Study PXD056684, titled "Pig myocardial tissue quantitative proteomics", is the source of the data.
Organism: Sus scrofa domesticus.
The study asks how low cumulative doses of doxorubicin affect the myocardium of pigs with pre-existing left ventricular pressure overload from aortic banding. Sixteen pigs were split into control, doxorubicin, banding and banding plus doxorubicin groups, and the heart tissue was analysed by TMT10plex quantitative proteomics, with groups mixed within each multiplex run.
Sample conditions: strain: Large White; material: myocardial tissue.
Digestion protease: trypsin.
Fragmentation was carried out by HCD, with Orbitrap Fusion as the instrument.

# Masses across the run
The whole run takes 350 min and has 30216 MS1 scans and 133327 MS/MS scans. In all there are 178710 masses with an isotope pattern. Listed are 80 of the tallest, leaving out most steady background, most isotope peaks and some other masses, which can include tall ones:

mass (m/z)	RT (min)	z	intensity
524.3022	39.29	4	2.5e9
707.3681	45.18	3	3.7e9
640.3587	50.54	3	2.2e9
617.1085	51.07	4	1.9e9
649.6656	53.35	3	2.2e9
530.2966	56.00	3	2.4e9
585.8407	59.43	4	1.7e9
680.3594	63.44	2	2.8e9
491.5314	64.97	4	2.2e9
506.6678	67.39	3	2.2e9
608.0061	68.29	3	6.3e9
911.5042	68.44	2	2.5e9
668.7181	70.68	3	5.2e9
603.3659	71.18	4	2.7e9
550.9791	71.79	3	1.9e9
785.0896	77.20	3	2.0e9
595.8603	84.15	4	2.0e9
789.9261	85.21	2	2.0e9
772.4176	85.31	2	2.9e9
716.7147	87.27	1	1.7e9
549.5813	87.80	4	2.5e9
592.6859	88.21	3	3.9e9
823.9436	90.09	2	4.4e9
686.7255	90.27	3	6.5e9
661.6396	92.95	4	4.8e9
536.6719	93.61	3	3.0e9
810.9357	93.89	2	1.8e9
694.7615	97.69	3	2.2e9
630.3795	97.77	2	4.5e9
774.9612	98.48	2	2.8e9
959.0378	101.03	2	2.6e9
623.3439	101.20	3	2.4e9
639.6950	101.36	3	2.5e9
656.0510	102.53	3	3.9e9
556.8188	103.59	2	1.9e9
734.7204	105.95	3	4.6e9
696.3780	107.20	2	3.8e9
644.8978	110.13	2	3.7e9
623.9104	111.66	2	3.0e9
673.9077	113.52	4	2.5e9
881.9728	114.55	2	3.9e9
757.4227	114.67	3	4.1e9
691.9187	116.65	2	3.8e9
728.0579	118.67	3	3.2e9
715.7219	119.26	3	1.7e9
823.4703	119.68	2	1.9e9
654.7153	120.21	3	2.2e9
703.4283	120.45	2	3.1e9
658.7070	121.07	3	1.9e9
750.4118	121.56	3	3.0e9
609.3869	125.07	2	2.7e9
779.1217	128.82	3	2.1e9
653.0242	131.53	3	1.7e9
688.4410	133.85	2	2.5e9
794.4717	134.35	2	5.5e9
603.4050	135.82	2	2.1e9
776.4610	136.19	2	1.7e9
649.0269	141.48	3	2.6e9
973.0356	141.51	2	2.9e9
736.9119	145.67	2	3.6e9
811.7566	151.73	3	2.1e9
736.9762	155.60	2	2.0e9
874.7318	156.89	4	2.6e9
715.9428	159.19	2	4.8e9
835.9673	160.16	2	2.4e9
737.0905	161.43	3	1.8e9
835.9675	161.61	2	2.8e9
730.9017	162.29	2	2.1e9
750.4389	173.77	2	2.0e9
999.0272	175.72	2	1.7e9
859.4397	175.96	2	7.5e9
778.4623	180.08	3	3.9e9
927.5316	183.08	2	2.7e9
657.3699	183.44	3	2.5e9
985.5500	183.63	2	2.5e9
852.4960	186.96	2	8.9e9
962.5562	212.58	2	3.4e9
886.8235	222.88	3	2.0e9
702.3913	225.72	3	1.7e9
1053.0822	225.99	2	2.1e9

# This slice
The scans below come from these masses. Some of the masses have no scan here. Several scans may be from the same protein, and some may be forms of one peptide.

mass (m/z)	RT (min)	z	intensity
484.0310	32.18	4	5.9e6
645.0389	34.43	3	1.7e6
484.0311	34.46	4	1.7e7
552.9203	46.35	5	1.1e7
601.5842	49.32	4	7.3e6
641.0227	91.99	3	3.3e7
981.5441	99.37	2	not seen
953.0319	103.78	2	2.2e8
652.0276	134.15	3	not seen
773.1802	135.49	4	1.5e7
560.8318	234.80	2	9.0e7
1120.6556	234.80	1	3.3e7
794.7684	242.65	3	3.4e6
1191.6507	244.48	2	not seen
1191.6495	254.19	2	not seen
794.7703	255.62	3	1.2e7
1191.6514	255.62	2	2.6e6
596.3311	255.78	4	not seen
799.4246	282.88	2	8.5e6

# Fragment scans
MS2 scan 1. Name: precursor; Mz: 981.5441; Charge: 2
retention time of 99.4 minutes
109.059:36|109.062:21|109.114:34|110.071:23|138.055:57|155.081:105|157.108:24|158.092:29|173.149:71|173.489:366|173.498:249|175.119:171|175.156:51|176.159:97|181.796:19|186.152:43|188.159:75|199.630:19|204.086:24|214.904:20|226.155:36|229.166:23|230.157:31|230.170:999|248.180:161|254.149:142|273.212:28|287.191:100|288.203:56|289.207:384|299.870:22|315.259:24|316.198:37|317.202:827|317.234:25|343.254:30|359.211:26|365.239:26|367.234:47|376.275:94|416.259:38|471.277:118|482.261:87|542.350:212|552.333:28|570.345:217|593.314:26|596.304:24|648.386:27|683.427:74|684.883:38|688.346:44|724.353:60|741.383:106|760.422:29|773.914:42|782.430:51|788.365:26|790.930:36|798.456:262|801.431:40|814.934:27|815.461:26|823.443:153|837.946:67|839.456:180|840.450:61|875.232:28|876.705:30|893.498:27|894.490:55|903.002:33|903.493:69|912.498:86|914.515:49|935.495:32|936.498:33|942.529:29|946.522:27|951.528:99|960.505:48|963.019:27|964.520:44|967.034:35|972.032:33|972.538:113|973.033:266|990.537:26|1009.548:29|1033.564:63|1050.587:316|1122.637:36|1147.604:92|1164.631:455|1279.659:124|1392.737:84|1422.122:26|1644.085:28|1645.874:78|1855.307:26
Peak assignments:
175.119	y1 +R
288.203	y2 +L
416.259	y3 +Q
741.383	y5 +MH(+57.02)
840.450	y6 +V
1050.587	y8 +PL
1164.631	y9 +N
1279.659	y10 +D
1392.737	y11 +I
1645.874	y14 +PGV
823.443	y14(2+)
317.202	b1 +(+229.16)-S
471.277	b3 +PG
570.345	b4 +V
683.427	b5 +I
798.456	b6 +D
912.498	b7 +N
1009.548	b8 +P
1122.637	b9 +L
773.914	b12(2+) +VMH(+57.02)
837.946	b13(2+) +Q
894.490	b14(2+) +L
157.108	y1-18
158.092	y1-17
593.314	y4-17
724.353	y5-17
1033.564	y8-17
1147.604	y9-17
814.934	y14-17(2+)
552.333	b4-18
289.207	a1
542.350	a4
972.538	prec-18(2+)
973.033	prec-17(2+)
155.081	PG internal
254.149	PGV internal
367.234	PGVI internal
482.261	PGVID internal
596.304	PGVIDN internal
110.071	imm(H)
230.170	whole tag
Candidates, best first:
- (+229.16)-SPGVIDNPLVMH(+57.02)QLR, likely

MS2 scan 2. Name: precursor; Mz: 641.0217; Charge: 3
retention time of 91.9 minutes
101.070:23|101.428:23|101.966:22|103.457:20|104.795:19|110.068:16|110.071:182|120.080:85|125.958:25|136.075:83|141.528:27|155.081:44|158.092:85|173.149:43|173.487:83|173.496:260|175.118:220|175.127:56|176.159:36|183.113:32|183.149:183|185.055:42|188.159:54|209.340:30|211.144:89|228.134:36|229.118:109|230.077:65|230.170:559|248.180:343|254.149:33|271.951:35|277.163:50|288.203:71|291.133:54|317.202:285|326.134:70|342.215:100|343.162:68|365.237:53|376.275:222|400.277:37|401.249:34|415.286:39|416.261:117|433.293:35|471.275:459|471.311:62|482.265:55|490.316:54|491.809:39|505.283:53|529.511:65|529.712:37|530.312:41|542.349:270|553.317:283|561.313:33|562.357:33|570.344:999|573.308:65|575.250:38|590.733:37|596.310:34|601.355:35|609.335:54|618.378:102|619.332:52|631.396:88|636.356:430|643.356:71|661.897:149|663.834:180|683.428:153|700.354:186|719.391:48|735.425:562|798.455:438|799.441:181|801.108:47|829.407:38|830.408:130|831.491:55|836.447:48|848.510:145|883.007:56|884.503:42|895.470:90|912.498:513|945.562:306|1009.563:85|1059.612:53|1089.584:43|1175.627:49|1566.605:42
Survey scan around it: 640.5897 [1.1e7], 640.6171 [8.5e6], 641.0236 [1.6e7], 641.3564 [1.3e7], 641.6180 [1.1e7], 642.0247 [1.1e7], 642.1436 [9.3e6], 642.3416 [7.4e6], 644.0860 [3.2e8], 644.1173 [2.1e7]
Peak assignments:
175.118	y1 +R
288.203	y2 +L
416.261	y3 +Q
553.317	y4 +H
277.163	y4(2+)
700.354	y5 +M(+15.99)
505.283	y8(2+) +PLV
317.202	b1 +(+229.16)-S
471.275	b3 +PG
570.344	b4 +V
683.428	b5 +I
798.455	b6 +D
912.498	b7 +N
158.092	y1-17
636.356	y5-64
735.425	y6-64
848.510	y7-64
945.562	y8-64
895.470	b7-17
542.349	a4
884.503	a7
254.149	PGV internal
343.162	IDN internal
101.070	imm(Q)
110.071	imm(H)
230.170	whole tag
Candidates, best first:
- (+229.16)-SPGVIDNPLVM(+15.99)HQLR, near certain

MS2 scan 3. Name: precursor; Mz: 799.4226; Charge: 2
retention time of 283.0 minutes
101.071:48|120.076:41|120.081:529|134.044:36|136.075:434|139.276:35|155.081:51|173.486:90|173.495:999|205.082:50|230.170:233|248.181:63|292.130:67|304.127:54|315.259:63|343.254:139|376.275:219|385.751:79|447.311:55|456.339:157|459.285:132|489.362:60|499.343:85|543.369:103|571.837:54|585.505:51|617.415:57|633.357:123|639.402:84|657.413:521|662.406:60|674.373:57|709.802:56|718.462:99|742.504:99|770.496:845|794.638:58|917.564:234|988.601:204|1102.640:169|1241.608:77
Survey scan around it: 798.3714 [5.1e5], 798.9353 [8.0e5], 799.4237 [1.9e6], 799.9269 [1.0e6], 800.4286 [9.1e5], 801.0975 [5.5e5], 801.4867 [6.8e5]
Peak assignments:
134.044	y1 +D
205.082	y2 +A
343.254	b1 +(+229.16)-L
456.339	b2 +L
543.369	b3 +S
657.413	b4 +N
770.496	b5 +L
917.564	b6 +F
988.601	b7 +A
1102.640	b8 +N
639.402	b4-18
315.259	a1
742.504	a5
292.130	YAG internal
120.081	imm(F)
136.075	imm(Y)
230.170	whole tag
Candidates, best first:
- (+229.16)-LLSNLFANYAGAD, near certain

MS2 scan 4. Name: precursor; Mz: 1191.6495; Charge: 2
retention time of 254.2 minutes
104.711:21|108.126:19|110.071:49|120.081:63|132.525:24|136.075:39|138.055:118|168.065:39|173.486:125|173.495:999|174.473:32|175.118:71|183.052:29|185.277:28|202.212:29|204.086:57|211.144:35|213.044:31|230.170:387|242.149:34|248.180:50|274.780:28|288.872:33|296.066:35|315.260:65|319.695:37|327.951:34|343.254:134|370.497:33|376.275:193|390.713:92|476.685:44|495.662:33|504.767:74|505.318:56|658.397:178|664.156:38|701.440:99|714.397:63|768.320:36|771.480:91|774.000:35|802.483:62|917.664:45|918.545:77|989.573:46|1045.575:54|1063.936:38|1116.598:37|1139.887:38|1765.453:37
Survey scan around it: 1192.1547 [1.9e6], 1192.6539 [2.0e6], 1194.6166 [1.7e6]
Peak assignments:
376.275	y1 +K(+229.16)
505.318	y2 +E
701.440	y4 +PV
802.483	y5 +T
1045.575	y8 +GAD
1116.598	y9 +A
343.254	b1 +(+229.16)-L
658.397	b4 +LSN(+0.98)
771.480	b5 +L
918.545	b6 +F
989.573	b7 +A
315.260	a1
120.081	imm(F)
136.075	imm(Y)
230.170	whole tag
Candidates, best first:
- (+229.16)-LLSN(+0.98)LFANYAGADTPVEK(+229.16), very likely

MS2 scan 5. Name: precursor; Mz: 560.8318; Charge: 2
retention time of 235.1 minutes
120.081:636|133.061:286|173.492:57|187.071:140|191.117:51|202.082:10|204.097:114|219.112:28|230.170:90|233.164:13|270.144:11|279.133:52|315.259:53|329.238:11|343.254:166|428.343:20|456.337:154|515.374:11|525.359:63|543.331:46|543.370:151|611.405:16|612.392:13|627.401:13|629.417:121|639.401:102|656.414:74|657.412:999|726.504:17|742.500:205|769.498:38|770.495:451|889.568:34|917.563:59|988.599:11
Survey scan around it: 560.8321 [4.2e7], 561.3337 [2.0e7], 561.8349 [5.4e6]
Relative to scan 3, the neutral mass is about 477.18 Da lighter. Recurring here: scan 3's b1, b2, b3, b4, b5, b6 and b7.
Peak assignments:
133.061	y1 +N
204.097	y2 +A
343.254	b1 +(+229.16)-L
456.337	b2 +L
543.370	b3 +S
657.412	b4 +N
770.495	b5 +L
917.563	b6 +F
988.599	b7 +A
187.071	y2-17
525.359	b3-18
639.401	b4-18
315.259	a1
428.343	a2
515.374	a3
629.417	a4
742.500	a5
889.568	a6
191.117	FA-28 internal
202.082	SN internal
219.112	FA internal
120.081	imm(F)
230.170	whole tag
Candidates, best first:
- (+229.16)-LLSNLFAN, near certain

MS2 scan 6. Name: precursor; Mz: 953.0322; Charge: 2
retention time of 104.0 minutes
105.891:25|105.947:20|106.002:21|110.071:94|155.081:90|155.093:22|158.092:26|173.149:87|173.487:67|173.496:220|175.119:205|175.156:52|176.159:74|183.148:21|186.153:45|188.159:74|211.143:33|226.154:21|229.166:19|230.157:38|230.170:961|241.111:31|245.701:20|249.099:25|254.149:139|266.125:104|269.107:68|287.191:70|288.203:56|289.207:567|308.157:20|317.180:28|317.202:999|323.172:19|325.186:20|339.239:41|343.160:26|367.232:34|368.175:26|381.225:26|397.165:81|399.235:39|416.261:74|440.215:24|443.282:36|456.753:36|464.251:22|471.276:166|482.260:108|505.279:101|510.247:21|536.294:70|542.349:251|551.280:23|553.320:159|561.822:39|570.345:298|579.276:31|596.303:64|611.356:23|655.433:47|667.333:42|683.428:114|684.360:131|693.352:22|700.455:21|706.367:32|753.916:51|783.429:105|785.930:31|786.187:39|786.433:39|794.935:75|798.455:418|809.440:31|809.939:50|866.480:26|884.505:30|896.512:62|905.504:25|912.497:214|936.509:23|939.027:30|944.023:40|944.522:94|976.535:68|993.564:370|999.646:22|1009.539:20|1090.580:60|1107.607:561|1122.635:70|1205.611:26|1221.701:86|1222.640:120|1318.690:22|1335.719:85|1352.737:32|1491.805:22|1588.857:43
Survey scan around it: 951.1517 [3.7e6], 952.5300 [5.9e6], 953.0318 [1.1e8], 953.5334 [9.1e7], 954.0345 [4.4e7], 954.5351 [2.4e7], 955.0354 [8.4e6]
Compared with scan 2, this peptide measures about 15.99 Da lighter. The peaks in common include that scan's b4, b5, b6, b7, y1, y2, y3 and y4. Shifted by that mass: that scan's y5 to 684.360.
Peak assignments:
175.119	y1 +R
288.203	y2 +L
416.261	y3 +Q
553.320	y4 +H
684.360	y5 +M
783.429	y6 +V
896.512	y7 +L
993.564	y8 +P
1107.607	y9 +N
1222.640	y10 +D
1335.719	y11 +I
1491.805	y13 +GV
1588.857	y14 +P
794.935	y14(2+)
317.202	b1 +(+229.16)-S
471.276	b3 +PG
570.345	b4 +V
683.428	b5 +I
798.455	b6 +D
912.497	b7 +N
1122.635	b9 +PL
1221.701	b10 +V
1352.737	b11 +M
809.440	b13(2+) +HQ
158.092	y1-17
399.235	y3-17
536.294	y4-17
667.333	y5-17
976.535	y8-17
1090.580	y9-17
1205.611	y10-17
1318.690	y11-17
785.930	y14-18(2+)
289.207	a1
443.282	a3
542.349	a4
655.433	a5
884.505	a7
944.023	prec-18(2+)
944.522	prec-17(2+)
155.081	PG internal
183.148	PL-28 internal
211.143	PL internal
241.111	MH-28 internal
254.149	PGV internal
266.125	HQ internal
269.107	MH internal
325.186	NPL internal
343.160	IDN internal
367.232	PGVI internal
368.175	VMH internal
397.165	MHQ internal
440.215	IDNP internal
482.260	PGVID internal
510.247	MHQL internal
596.303	PGVIDN internal
706.367	PLVMHQ internal
110.071	imm(H)
230.170	whole tag
786.433	y14-18(2+) isotope
809.939	b13(2+) isotope
Candidates, best first:
- (+229.16)-SPGVIDNPLVMHQLR, near certain

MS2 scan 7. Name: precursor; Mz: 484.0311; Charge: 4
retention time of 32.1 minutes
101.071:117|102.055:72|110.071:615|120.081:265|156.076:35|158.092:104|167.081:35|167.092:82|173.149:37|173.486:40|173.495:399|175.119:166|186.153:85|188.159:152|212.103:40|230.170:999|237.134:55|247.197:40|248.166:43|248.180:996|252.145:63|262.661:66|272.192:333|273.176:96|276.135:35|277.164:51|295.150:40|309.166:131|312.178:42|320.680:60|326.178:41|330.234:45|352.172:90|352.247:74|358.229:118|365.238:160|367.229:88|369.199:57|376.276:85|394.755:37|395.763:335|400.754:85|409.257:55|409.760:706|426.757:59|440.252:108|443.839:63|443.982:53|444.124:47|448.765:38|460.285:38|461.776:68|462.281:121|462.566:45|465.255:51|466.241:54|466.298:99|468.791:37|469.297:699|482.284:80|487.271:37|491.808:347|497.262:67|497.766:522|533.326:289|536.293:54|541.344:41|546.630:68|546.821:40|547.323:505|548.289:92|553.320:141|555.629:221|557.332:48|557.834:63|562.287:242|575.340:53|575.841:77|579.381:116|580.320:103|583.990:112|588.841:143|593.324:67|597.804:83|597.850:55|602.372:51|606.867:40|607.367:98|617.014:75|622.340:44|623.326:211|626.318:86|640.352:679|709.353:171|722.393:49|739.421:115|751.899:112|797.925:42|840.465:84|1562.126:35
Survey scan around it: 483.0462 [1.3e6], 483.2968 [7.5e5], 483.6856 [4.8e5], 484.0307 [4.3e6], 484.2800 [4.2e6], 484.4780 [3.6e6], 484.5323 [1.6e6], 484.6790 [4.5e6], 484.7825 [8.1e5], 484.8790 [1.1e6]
Peak assignments:
175.119	y1 +R
369.199	y2 +H(+57.02)
482.284	y3 +L
553.320	y4 +A
277.164	y4(2+)
640.352	y5 +S
320.680	y5(2+)
739.421	y6 +V
840.465	y7 +T
409.760	b4(2+)
547.323	b6(2+) +FQ
597.850	b7(2+) +T
158.092	y1-17
352.172	y2-17
465.255	y3-17
536.293	y4-17
622.340	y5-18
623.326	y5-17
722.393	y6-17
400.754	b4-18(2+)
588.841	b7-18(2+)
466.241	SALH(+57.02) internal
101.071	imm(Q)
110.071	imm(H)
120.081	imm(F)
230.170	whole tag
Candidates, best first:
- (+229.16)-K(+229.16)GSSFQTVSALH(+57.02)R, likely

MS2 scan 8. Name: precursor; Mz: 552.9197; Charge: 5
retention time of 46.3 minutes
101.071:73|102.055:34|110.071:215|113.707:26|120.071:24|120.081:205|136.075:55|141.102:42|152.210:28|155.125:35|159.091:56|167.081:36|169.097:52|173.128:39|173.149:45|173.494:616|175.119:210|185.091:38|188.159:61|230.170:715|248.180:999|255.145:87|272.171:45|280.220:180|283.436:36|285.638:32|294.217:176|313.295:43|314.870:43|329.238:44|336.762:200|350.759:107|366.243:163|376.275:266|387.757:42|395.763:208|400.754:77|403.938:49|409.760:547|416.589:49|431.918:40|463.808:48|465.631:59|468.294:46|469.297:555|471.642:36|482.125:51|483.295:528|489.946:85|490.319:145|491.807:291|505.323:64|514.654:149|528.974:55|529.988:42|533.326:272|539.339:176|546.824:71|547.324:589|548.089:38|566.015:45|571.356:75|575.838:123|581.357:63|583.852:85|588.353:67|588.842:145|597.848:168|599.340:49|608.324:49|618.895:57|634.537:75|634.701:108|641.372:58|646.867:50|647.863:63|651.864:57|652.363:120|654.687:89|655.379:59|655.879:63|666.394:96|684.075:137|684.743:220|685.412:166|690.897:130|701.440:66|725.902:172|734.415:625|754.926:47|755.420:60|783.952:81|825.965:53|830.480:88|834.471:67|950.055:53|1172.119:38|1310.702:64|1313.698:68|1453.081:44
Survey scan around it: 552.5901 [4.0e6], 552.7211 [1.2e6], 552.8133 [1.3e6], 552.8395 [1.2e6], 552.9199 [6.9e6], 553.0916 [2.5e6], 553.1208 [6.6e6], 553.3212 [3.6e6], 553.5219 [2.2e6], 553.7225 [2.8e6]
Peak assignments:
376.275	y1 +K(+229.16)
490.319	y2 +N
655.379	y8(2+)
734.415	y10(2+) +SA
489.946	y10(3+)
783.952	y11(2+) +V
834.471	y12(2+) +T
599.340	y13(3+) +Q
294.217	b1(2+) +(+229.16)-K(+229.16)
366.243	b3(2+) +GS
409.760	b4(2+) +S
483.295	b5(2+) +F
547.324	b6(2+) +Q
597.848	b7(2+) +T
690.897	b9(2+) +VS
646.867	y8-17(2+)
725.902	y10-17(2+)
825.965	y12-17(2+)
400.754	b4-18(2+)
588.842	b7-18(2+)
101.071	imm(Q)
102.055	imm(E)
110.071	imm(H)
120.081	imm(F)
230.170	whole tag
655.879	y8(2+) isotope
Candidates, best first:
- (+229.16)-K(+229.16)GSSFQTVSALH(+57.02)RENLNK(+229.16), likely

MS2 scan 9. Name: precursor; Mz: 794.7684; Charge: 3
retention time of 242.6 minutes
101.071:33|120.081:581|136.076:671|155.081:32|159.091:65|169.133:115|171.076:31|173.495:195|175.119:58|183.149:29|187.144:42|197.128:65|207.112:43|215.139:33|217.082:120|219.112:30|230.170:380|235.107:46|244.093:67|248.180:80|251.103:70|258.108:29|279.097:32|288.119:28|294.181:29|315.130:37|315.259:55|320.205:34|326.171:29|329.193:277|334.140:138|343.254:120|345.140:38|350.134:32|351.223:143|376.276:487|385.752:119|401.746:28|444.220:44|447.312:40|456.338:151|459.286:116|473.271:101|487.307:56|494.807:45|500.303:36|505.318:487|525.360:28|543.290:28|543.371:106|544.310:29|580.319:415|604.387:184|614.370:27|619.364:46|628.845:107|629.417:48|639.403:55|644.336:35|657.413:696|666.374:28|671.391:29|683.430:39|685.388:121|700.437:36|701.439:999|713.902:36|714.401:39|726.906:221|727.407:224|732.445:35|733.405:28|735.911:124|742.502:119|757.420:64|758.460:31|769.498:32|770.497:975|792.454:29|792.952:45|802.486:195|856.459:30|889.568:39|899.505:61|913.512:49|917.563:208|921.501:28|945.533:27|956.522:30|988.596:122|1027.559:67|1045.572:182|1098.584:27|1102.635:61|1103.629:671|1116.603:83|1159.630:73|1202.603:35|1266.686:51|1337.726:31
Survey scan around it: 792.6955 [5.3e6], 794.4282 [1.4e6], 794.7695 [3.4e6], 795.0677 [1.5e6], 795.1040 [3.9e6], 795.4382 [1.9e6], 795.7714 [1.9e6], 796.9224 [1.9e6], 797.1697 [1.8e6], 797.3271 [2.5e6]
The same neutral mass as scan 4, at another charge, but 12 min earlier. A modification may sit on another residue here, which would move the fragments between the two sites. Recurring here: that scan's b1, y1, y2, y4, y5, y8 and y9.
Peak assignments:
376.276	y1 +K(+229.16)
505.318	y2 +E
604.387	y3 +V
701.439	y4 +P
351.223	y4(2+)
802.486	y5 +T
401.746	y5(2+)
1045.572	y8 +GAD
1116.603	y9 +A
343.254	b1 +(+229.16)-L
456.338	b2 +L
543.371	b3 +S
657.413	b4 +N
770.497	b5 +L
917.563	b6 +F
988.596	b7 +A
1103.629	b8 +N(+0.98)
1266.686	b9 +Y
1337.726	b10 +A
487.307	y2-18
294.181	y3-17(2+)
683.430	y4-18
899.505	y6-18
1027.559	y8-18
525.360	b3-18
639.403	b4-18
315.259	a1
629.417	a4
742.502	a5
889.568	a6
169.133	PV-28 internal
197.128	PV internal
207.112	YA-28 internal
217.082	DT internal
219.112	FA internal
235.107	YA internal
244.093	GAD internal
251.103	N(+0.98)Y-28 internal
279.097	N(+0.98)Y internal
288.119	ADT internal
315.130	AGAD internal
326.171	PVE internal
334.140	FAN(+0.98) internal
345.140	GADT internal
350.134	AN(+0.98)Y internal
120.081	imm(F)
136.076	imm(Y)
230.170	whole tag
Candidates, best first:
- (+229.16)-LLSNLFAN(+0.98)YAGADTPVEK(+229.16), near certain

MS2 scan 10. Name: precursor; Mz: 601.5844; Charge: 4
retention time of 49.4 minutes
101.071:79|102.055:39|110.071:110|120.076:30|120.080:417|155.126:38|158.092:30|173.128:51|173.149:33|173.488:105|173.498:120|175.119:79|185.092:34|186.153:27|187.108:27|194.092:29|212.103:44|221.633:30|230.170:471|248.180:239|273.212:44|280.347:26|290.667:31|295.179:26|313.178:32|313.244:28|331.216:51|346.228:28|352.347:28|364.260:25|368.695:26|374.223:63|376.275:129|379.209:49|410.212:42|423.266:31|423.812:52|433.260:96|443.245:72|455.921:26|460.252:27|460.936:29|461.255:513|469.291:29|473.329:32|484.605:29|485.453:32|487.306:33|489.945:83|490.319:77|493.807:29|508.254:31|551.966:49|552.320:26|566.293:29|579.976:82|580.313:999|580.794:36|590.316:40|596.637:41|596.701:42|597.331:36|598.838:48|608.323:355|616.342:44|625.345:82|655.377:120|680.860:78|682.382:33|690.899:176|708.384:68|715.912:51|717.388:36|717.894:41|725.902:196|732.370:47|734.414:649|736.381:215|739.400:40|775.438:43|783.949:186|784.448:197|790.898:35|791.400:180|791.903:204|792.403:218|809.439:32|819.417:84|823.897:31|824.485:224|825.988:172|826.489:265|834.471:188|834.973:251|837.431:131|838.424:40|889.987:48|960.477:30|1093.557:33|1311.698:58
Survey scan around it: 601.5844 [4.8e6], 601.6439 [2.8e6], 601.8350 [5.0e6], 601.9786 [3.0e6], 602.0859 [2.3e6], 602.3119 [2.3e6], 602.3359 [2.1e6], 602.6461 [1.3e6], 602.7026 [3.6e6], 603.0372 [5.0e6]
Peak assignments:
376.275	y1 +K(+229.16)
490.319	y2 +N
598.838	y7(2+)
655.377	y8(2+) +L
690.899	y9(2+) +A
460.936	y9(3+)
734.414	y10(2+) +S
489.945	y10(3+)
783.949	y11(2+) +V
834.471	y12(2+) +T
374.223	b2 +(+229.16)-GS
461.255	b3 +S
608.323	b4 +F
736.381	b5 +Q
837.431	b6 +T
682.382	y9-17(2+)
725.902	y10-17(2+)
775.438	y11-17(2+)
889.987	y13-17(2+)
443.245	b3-18
590.316	b4-18
819.417	b6-18
346.228	a2
433.260	a3
708.384	a5
809.439	a6
597.331	prec-17(4+)
187.108	VS internal
379.209	ALH(+57.02) internal
101.071	imm(Q)
102.055	imm(E)
110.071	imm(H)
120.080	imm(F)
230.170	whole tag
784.448	y11(2+) isotope
834.973	y12(2+) isotope
Candidates, best first:
- (+229.16)-GSSFQTVSALH(+57.02)RENLNK(+229.16), likely

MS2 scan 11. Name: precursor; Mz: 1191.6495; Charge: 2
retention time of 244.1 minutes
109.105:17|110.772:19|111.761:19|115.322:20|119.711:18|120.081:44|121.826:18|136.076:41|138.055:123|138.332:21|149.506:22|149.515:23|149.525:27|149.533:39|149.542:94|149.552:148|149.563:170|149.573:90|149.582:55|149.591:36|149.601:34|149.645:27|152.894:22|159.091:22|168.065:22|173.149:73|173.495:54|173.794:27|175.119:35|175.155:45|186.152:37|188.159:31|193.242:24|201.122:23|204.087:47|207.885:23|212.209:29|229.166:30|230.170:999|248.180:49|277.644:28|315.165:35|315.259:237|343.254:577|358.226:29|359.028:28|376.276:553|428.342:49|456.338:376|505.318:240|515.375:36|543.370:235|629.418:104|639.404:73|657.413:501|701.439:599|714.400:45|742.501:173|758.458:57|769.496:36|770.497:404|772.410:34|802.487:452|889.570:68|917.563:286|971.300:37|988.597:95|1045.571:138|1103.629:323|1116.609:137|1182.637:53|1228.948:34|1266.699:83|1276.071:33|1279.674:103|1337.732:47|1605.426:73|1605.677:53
The same precursor as scan 4, but 10 min earlier. A modification may sit on another residue here, which would move the fragments between the two sites. Shared peaks include that scan's b1, y1, y2, y4, y5, y8 and y9.
Peak assignments:
376.276	y1 +K(+229.16)
505.318	y2 +E
701.439	y4 +PV
802.487	y5 +T
1045.571	y8 +GAD
1116.609	y9 +A
1279.674	y10 +Y
343.254	b1 +(+229.16)-L
456.338	b2 +L
543.370	b3 +S
657.413	b4 +N
770.497	b5 +L
917.563	b6 +F
988.597	b7 +A
1103.629	b8 +N(+0.98)
1266.699	b9 +Y
1337.732	b10 +A
639.404	b4-18
315.259	a1
428.342	a2
515.375	a3
629.418	a4
742.501	a5
889.570	a6
1182.637	prec-18(2+)
201.122	LS internal
315.165	LSN internal
120.081	imm(F)
136.076	imm(Y)
230.170	whole tag
Candidates, best first:
- (+229.16)-LLSNLFAN(+0.98)YAGADTPVEK(+229.16), near certain

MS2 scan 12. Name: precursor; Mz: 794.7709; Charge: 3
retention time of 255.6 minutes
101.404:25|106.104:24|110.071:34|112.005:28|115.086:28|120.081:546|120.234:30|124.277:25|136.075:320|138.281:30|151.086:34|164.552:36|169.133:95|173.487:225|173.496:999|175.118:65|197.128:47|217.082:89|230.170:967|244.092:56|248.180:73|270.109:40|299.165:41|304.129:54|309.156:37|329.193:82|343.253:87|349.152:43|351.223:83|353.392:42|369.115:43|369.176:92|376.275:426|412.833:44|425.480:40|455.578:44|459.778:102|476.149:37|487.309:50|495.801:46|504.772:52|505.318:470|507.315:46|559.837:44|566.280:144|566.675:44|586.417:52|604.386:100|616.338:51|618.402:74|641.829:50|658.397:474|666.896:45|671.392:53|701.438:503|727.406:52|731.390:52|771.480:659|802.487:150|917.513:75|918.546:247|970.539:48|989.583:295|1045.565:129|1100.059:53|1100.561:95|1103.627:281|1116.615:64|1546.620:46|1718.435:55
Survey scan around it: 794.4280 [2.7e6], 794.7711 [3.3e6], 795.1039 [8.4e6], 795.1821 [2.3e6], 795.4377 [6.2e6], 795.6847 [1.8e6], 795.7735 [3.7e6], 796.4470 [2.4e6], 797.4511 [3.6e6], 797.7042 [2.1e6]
Same neutral mass as scan 4, in a different charge state. The peaks in common include scan 4's b6, b7, y1, y2, y4, y5, y8 and y9.
Peak assignments:
376.275	y1 +K(+229.16)
505.318	y2 +E
604.386	y3 +V
701.438	y4 +P
351.223	y4(2+)
802.487	y5 +T
917.513	y6 +D
1045.565	y8 +GA
1116.615	y9 +A
343.253	b1 +(+229.16)-L
658.397	b4 +LSN(+0.98)
771.480	b5 +L
918.546	b6 +F
989.583	b7 +A
1103.627	b8 +N
487.309	y2-18
970.539	y7-18
169.133	PV-28 internal
197.128	PV internal
217.082	DT internal
244.092	GAD internal
349.152	ANY internal
120.081	imm(F)
136.075	imm(Y)
230.170	whole tag
Candidates, best first:
- (+229.16)-LLSN(+0.98)LFANYAGADTPVEK(+229.16), very likely

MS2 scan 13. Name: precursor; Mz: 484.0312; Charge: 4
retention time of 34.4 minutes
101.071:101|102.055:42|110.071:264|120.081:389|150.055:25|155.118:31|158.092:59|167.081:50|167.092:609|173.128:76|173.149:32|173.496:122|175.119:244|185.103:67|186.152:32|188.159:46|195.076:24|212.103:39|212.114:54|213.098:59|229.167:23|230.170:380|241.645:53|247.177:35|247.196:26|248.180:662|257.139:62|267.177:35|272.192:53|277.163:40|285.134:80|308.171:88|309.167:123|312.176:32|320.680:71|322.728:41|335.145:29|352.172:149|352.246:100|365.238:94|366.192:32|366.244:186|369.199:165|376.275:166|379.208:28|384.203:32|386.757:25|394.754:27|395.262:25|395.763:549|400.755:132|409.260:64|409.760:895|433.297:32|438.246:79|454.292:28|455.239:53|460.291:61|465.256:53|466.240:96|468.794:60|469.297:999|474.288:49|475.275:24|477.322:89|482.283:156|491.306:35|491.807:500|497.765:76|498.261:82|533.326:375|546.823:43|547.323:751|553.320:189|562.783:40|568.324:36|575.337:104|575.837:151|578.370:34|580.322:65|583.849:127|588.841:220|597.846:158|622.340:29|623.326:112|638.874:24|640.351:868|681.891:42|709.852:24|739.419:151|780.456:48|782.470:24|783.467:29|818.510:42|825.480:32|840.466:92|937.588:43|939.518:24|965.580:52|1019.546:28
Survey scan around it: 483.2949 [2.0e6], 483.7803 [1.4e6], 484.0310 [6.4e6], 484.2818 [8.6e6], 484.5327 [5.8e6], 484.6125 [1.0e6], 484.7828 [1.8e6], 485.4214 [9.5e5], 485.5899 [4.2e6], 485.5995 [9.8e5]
Peak assignments:
175.119	y1 +R
369.199	y2 +H(+57.02)
185.103	y2(2+)
482.283	y3 +L
241.645	y3(2+)
553.320	y4 +A
277.163	y4(2+)
640.351	y5 +S
320.680	y5(2+)
739.419	y6 +V
840.466	y7 +T
322.728	b2(2+) +(+229.16)-K(+229.16)G
366.244	b3(2+) +S
818.510	b4 +S
409.760	b4(2+)
965.580	b5 +F
547.323	b6(2+) +Q
597.846	b7(2+) +T
158.092	y1-17
352.172	y2-17
465.256	y3-17
622.340	y5-18
623.326	y5-17
400.755	b4-18(2+)
474.288	b5-18(2+)
588.841	b7-18(2+)
638.874	b8-17(2+)
681.891	b9-18(2+)
937.588	a5
308.171	LH(+57.02) internal
379.208	ALH(+57.02) internal
466.240	SALH(+57.02) internal
101.071	imm(Q)
110.071	imm(H)
120.081	imm(F)
230.170	whole tag
Candidates, best first:
- (+229.16)-K(+229.16)GSSFQTVSALH(+57.02)R, very likely

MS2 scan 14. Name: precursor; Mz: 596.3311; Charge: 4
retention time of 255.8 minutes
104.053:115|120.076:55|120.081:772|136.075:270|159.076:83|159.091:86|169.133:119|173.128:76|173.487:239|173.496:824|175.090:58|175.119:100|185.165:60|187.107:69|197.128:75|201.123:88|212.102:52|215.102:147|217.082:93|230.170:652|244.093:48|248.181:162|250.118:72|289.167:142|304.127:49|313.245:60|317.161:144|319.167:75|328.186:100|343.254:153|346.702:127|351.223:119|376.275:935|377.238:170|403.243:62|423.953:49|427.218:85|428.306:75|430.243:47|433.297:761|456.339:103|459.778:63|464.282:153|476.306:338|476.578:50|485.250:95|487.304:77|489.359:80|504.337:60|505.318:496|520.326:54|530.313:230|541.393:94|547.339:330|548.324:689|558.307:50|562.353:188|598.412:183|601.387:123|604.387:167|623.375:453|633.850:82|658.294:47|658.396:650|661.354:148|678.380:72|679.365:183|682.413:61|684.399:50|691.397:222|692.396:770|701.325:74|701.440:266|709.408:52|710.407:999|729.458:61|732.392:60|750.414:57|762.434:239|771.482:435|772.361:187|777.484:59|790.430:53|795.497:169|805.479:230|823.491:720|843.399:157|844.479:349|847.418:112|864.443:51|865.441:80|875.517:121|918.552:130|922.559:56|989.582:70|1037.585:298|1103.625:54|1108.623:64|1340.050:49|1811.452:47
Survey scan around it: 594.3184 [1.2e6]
Same neutral mass as scan 12, in a different charge state and at about the same time. The peaks in common include that scan's b6, b7, b8, y1, y2, y3, y4 and y4(2+).
Peak assignments:
376.275	y1 +K(+229.16)
505.318	y2 +E
604.387	y3 +V
701.440	y4 +P
351.223	y4(2+)
343.254	b1 +(+229.16)-L
456.339	b2 +L
658.396	b4 +SN(+0.98)
771.482	b5 +L
918.552	b6 +F
989.582	b7 +A
1103.625	b8 +N
487.304	y2-18
244.093	GAD internal
427.218	TPVE internal
120.081	imm(F)
136.075	imm(Y)
230.170	whole tag
Candidates, best first:
- (+229.16)-LLSN(+0.98)LFANYAGADTPVEK(+229.16), near certain

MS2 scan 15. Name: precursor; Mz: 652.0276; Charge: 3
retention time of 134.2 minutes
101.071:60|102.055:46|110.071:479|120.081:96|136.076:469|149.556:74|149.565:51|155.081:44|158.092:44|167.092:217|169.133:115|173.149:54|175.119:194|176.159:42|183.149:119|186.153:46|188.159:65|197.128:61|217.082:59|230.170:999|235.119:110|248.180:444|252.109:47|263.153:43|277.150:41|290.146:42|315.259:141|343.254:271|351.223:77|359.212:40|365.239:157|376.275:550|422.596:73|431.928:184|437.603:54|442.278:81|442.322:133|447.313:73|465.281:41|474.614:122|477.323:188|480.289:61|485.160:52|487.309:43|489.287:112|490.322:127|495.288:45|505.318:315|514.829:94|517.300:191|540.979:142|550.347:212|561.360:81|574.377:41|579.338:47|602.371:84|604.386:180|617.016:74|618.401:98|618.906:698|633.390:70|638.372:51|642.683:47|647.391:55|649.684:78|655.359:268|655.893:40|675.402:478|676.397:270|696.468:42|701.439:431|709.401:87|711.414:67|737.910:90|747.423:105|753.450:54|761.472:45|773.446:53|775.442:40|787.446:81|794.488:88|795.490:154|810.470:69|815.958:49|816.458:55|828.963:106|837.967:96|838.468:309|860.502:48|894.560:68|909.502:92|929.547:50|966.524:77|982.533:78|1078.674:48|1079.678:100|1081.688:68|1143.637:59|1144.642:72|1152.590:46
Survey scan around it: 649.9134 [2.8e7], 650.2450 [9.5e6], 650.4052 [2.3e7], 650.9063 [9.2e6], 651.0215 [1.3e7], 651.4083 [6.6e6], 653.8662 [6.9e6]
Against scan 9, this peptide measures about 428.22 Da lighter. Shared peaks include scan 9's b1, y1, y2, y3, y4 and y4(2+). Shifted by that mass: that scan's b8 to 675.402 (b4 here), b9 to 838.468 (b5 here), b10 to 909.502 (b6 here).
Peak assignments:
376.275	y1 +K(+229.16)
505.318	y2 +E
604.386	y3 +V
701.439	y4 +P
351.223	y4(2+)
343.254	b1 +(+229.16)-L
490.322	b2 +F
561.360	b3 +A
675.402	b4 +N
838.468	b5 +Y
909.502	b6 +A
966.524	b7 +G
1152.590	b9 +AD
487.309	y2-18
315.259	a1
810.470	a5
102.055	imm(E)
120.081	imm(F)
136.076	imm(Y)
230.170	whole tag
Candidates, best first:
- (+229.16)-LFANYAGADTPVEK(+229.16), near certain

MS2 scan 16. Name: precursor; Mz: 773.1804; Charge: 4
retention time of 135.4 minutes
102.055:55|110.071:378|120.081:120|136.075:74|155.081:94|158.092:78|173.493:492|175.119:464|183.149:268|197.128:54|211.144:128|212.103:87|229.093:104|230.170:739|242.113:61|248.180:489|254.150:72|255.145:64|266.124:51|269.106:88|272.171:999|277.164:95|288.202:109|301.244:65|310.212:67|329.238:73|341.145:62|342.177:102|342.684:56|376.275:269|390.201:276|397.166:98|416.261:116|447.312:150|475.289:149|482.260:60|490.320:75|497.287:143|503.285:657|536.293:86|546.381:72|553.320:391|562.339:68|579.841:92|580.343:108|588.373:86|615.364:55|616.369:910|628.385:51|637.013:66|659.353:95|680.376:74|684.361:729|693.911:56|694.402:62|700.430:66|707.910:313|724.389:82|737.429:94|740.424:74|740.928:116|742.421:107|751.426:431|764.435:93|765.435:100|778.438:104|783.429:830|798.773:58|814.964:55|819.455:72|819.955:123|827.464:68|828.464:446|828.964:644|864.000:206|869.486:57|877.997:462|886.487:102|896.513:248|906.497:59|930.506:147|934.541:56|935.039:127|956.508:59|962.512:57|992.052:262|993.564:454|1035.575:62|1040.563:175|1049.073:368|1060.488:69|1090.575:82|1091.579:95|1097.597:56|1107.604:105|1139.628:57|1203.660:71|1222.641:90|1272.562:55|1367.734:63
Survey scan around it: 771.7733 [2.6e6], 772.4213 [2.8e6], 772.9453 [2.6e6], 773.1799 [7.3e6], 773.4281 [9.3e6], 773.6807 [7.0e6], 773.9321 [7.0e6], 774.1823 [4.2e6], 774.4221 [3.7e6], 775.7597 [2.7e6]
Compared with scan 6, this peptide measures about 1184.64 Da heavier. Recurring here: that scan's y3, y4, y5, y6, y7, y8, y9 and y10.
Peak assignments:
175.119	y1 +R
288.202	y2 +L
416.261	y3 +Q
553.320	y4 +H
277.164	y4(2+)
684.361	y5 +M
342.684	y5(2+)
783.429	y6 +V
896.513	y7 +L
993.564	y8 +P
497.287	y8(2+)
1107.604	y9 +N
1222.641	y10 +D
390.201	b1 +(+229.16)-C(+57.02)
503.285	b2 +I
616.369	b3 +I
827.464	b5 +PN
956.508	b6 +E
707.910	b8(2+) +TK(+229.16)
751.426	b9(2+) +S
828.464	b11(2+) +PG
877.997	b12(2+) +V
934.541	b13(2+) +I
992.052	b14(2+) +D
1049.073	b15(2+) +N
1097.597	b16(2+) +P
158.092	y1-17
536.293	y4-17
1090.575	y9-17
659.353	y11-18(2+)
742.421	b9-18(2+)
819.455	b11-18(2+)
819.955	b11-17(2+)
869.486	b12-17(2+)
1040.563	b15-17(2+)
475.289	a2
588.373	a3
155.081	PG internal
183.149	IP-28 internal
211.144	IP internal
212.103	PN internal
242.113	SPG internal
254.150	PGV internal
266.124	HQ internal
269.106	MH internal
310.212	PLV internal
341.145	PNE internal
397.166	MHQ internal
482.260	PGVID internal
886.487	PNETK(+229.16)S internal
102.055	imm(E)
110.071	imm(H)
230.170	whole tag
828.964	b11(2+) isotope
1091.579	y9-17 isotope
Candidates, best first:
- (+229.16)-C(+57.02)IIPNETK(+229.16)SPGVIDNPLVMHQLR, near certain

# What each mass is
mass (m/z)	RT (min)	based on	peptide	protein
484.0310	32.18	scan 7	(+229.16)-K(+229.16)GSSFQTVSALH(+57.02)R (uncertain)	MYH7, if the peptide is right
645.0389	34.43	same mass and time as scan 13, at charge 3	(+229.16)-K(+229.16)GSSFQTVSALH(+57.02)R	MYH7
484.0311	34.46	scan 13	(+229.16)-K(+229.16)GSSFQTVSALH(+57.02)R	MYH7
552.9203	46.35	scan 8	(+229.16)-K(+229.16)GSSFQTVSALH(+57.02)RENLNK(+229.16) (uncertain)	MYH7, if the peptide is right
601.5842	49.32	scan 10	(+229.16)-GSSFQTVSALH(+57.02)RENLNK(+229.16) (uncertain)	MYH7, if the peptide is right
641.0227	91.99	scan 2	(+229.16)-SPGVIDNPLVM(+15.99)HQLR	MYH7
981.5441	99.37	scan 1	(+229.16)-SPGVIDNPLVMH(+57.02)QLR (uncertain)	MYH7, if the peptide is right
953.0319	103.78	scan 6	(+229.16)-SPGVIDNPLVMHQLR	MYH7
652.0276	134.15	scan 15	(+229.16)-LFANYAGADTPVEK(+229.16)	MYH7
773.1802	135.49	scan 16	(+229.16)-C(+57.02)IIPNETK(+229.16)SPGVIDNPLVMHQLR	MYH7
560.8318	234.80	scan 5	(+229.16)-LLSNLFAN	MYH7
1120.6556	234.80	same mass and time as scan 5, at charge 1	(+229.16)-LLSNLFAN	MYH7
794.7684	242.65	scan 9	(+229.16)-LLSNLFAN(+0.98)YAGADTPVEK(+229.16)	MYH7
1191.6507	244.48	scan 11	(+229.16)-LLSNLFAN(+0.98)YAGADTPVEK(+229.16)	MYH7
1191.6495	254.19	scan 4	(+229.16)-LLSN(+0.98)LFANYAGADTPVEK(+229.16)	MYH7
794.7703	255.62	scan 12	(+229.16)-LLSN(+0.98)LFANYAGADTPVEK(+229.16)	MYH7
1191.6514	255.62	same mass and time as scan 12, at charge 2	(+229.16)-LLSN(+0.98)LFANYAGADTPVEK(+229.16)	MYH7
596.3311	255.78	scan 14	(+229.16)-LLSN(+0.98)LFANYAGADTPVEK(+229.16)	MYH7
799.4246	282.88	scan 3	(+229.16)-LLSNLFANYAGAD	MYH7

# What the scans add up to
- Scans 2, 3, 4, 5, 6, 9, 11, 12, 13, 14, 15 and 16: 7 peptides of Myosin-7 (MYH7, P79293). These scans cover residues 616-633, 640-652 and 672-694 of its 1935 residues. Scans 1, 7, 8 and 10 may belong here too.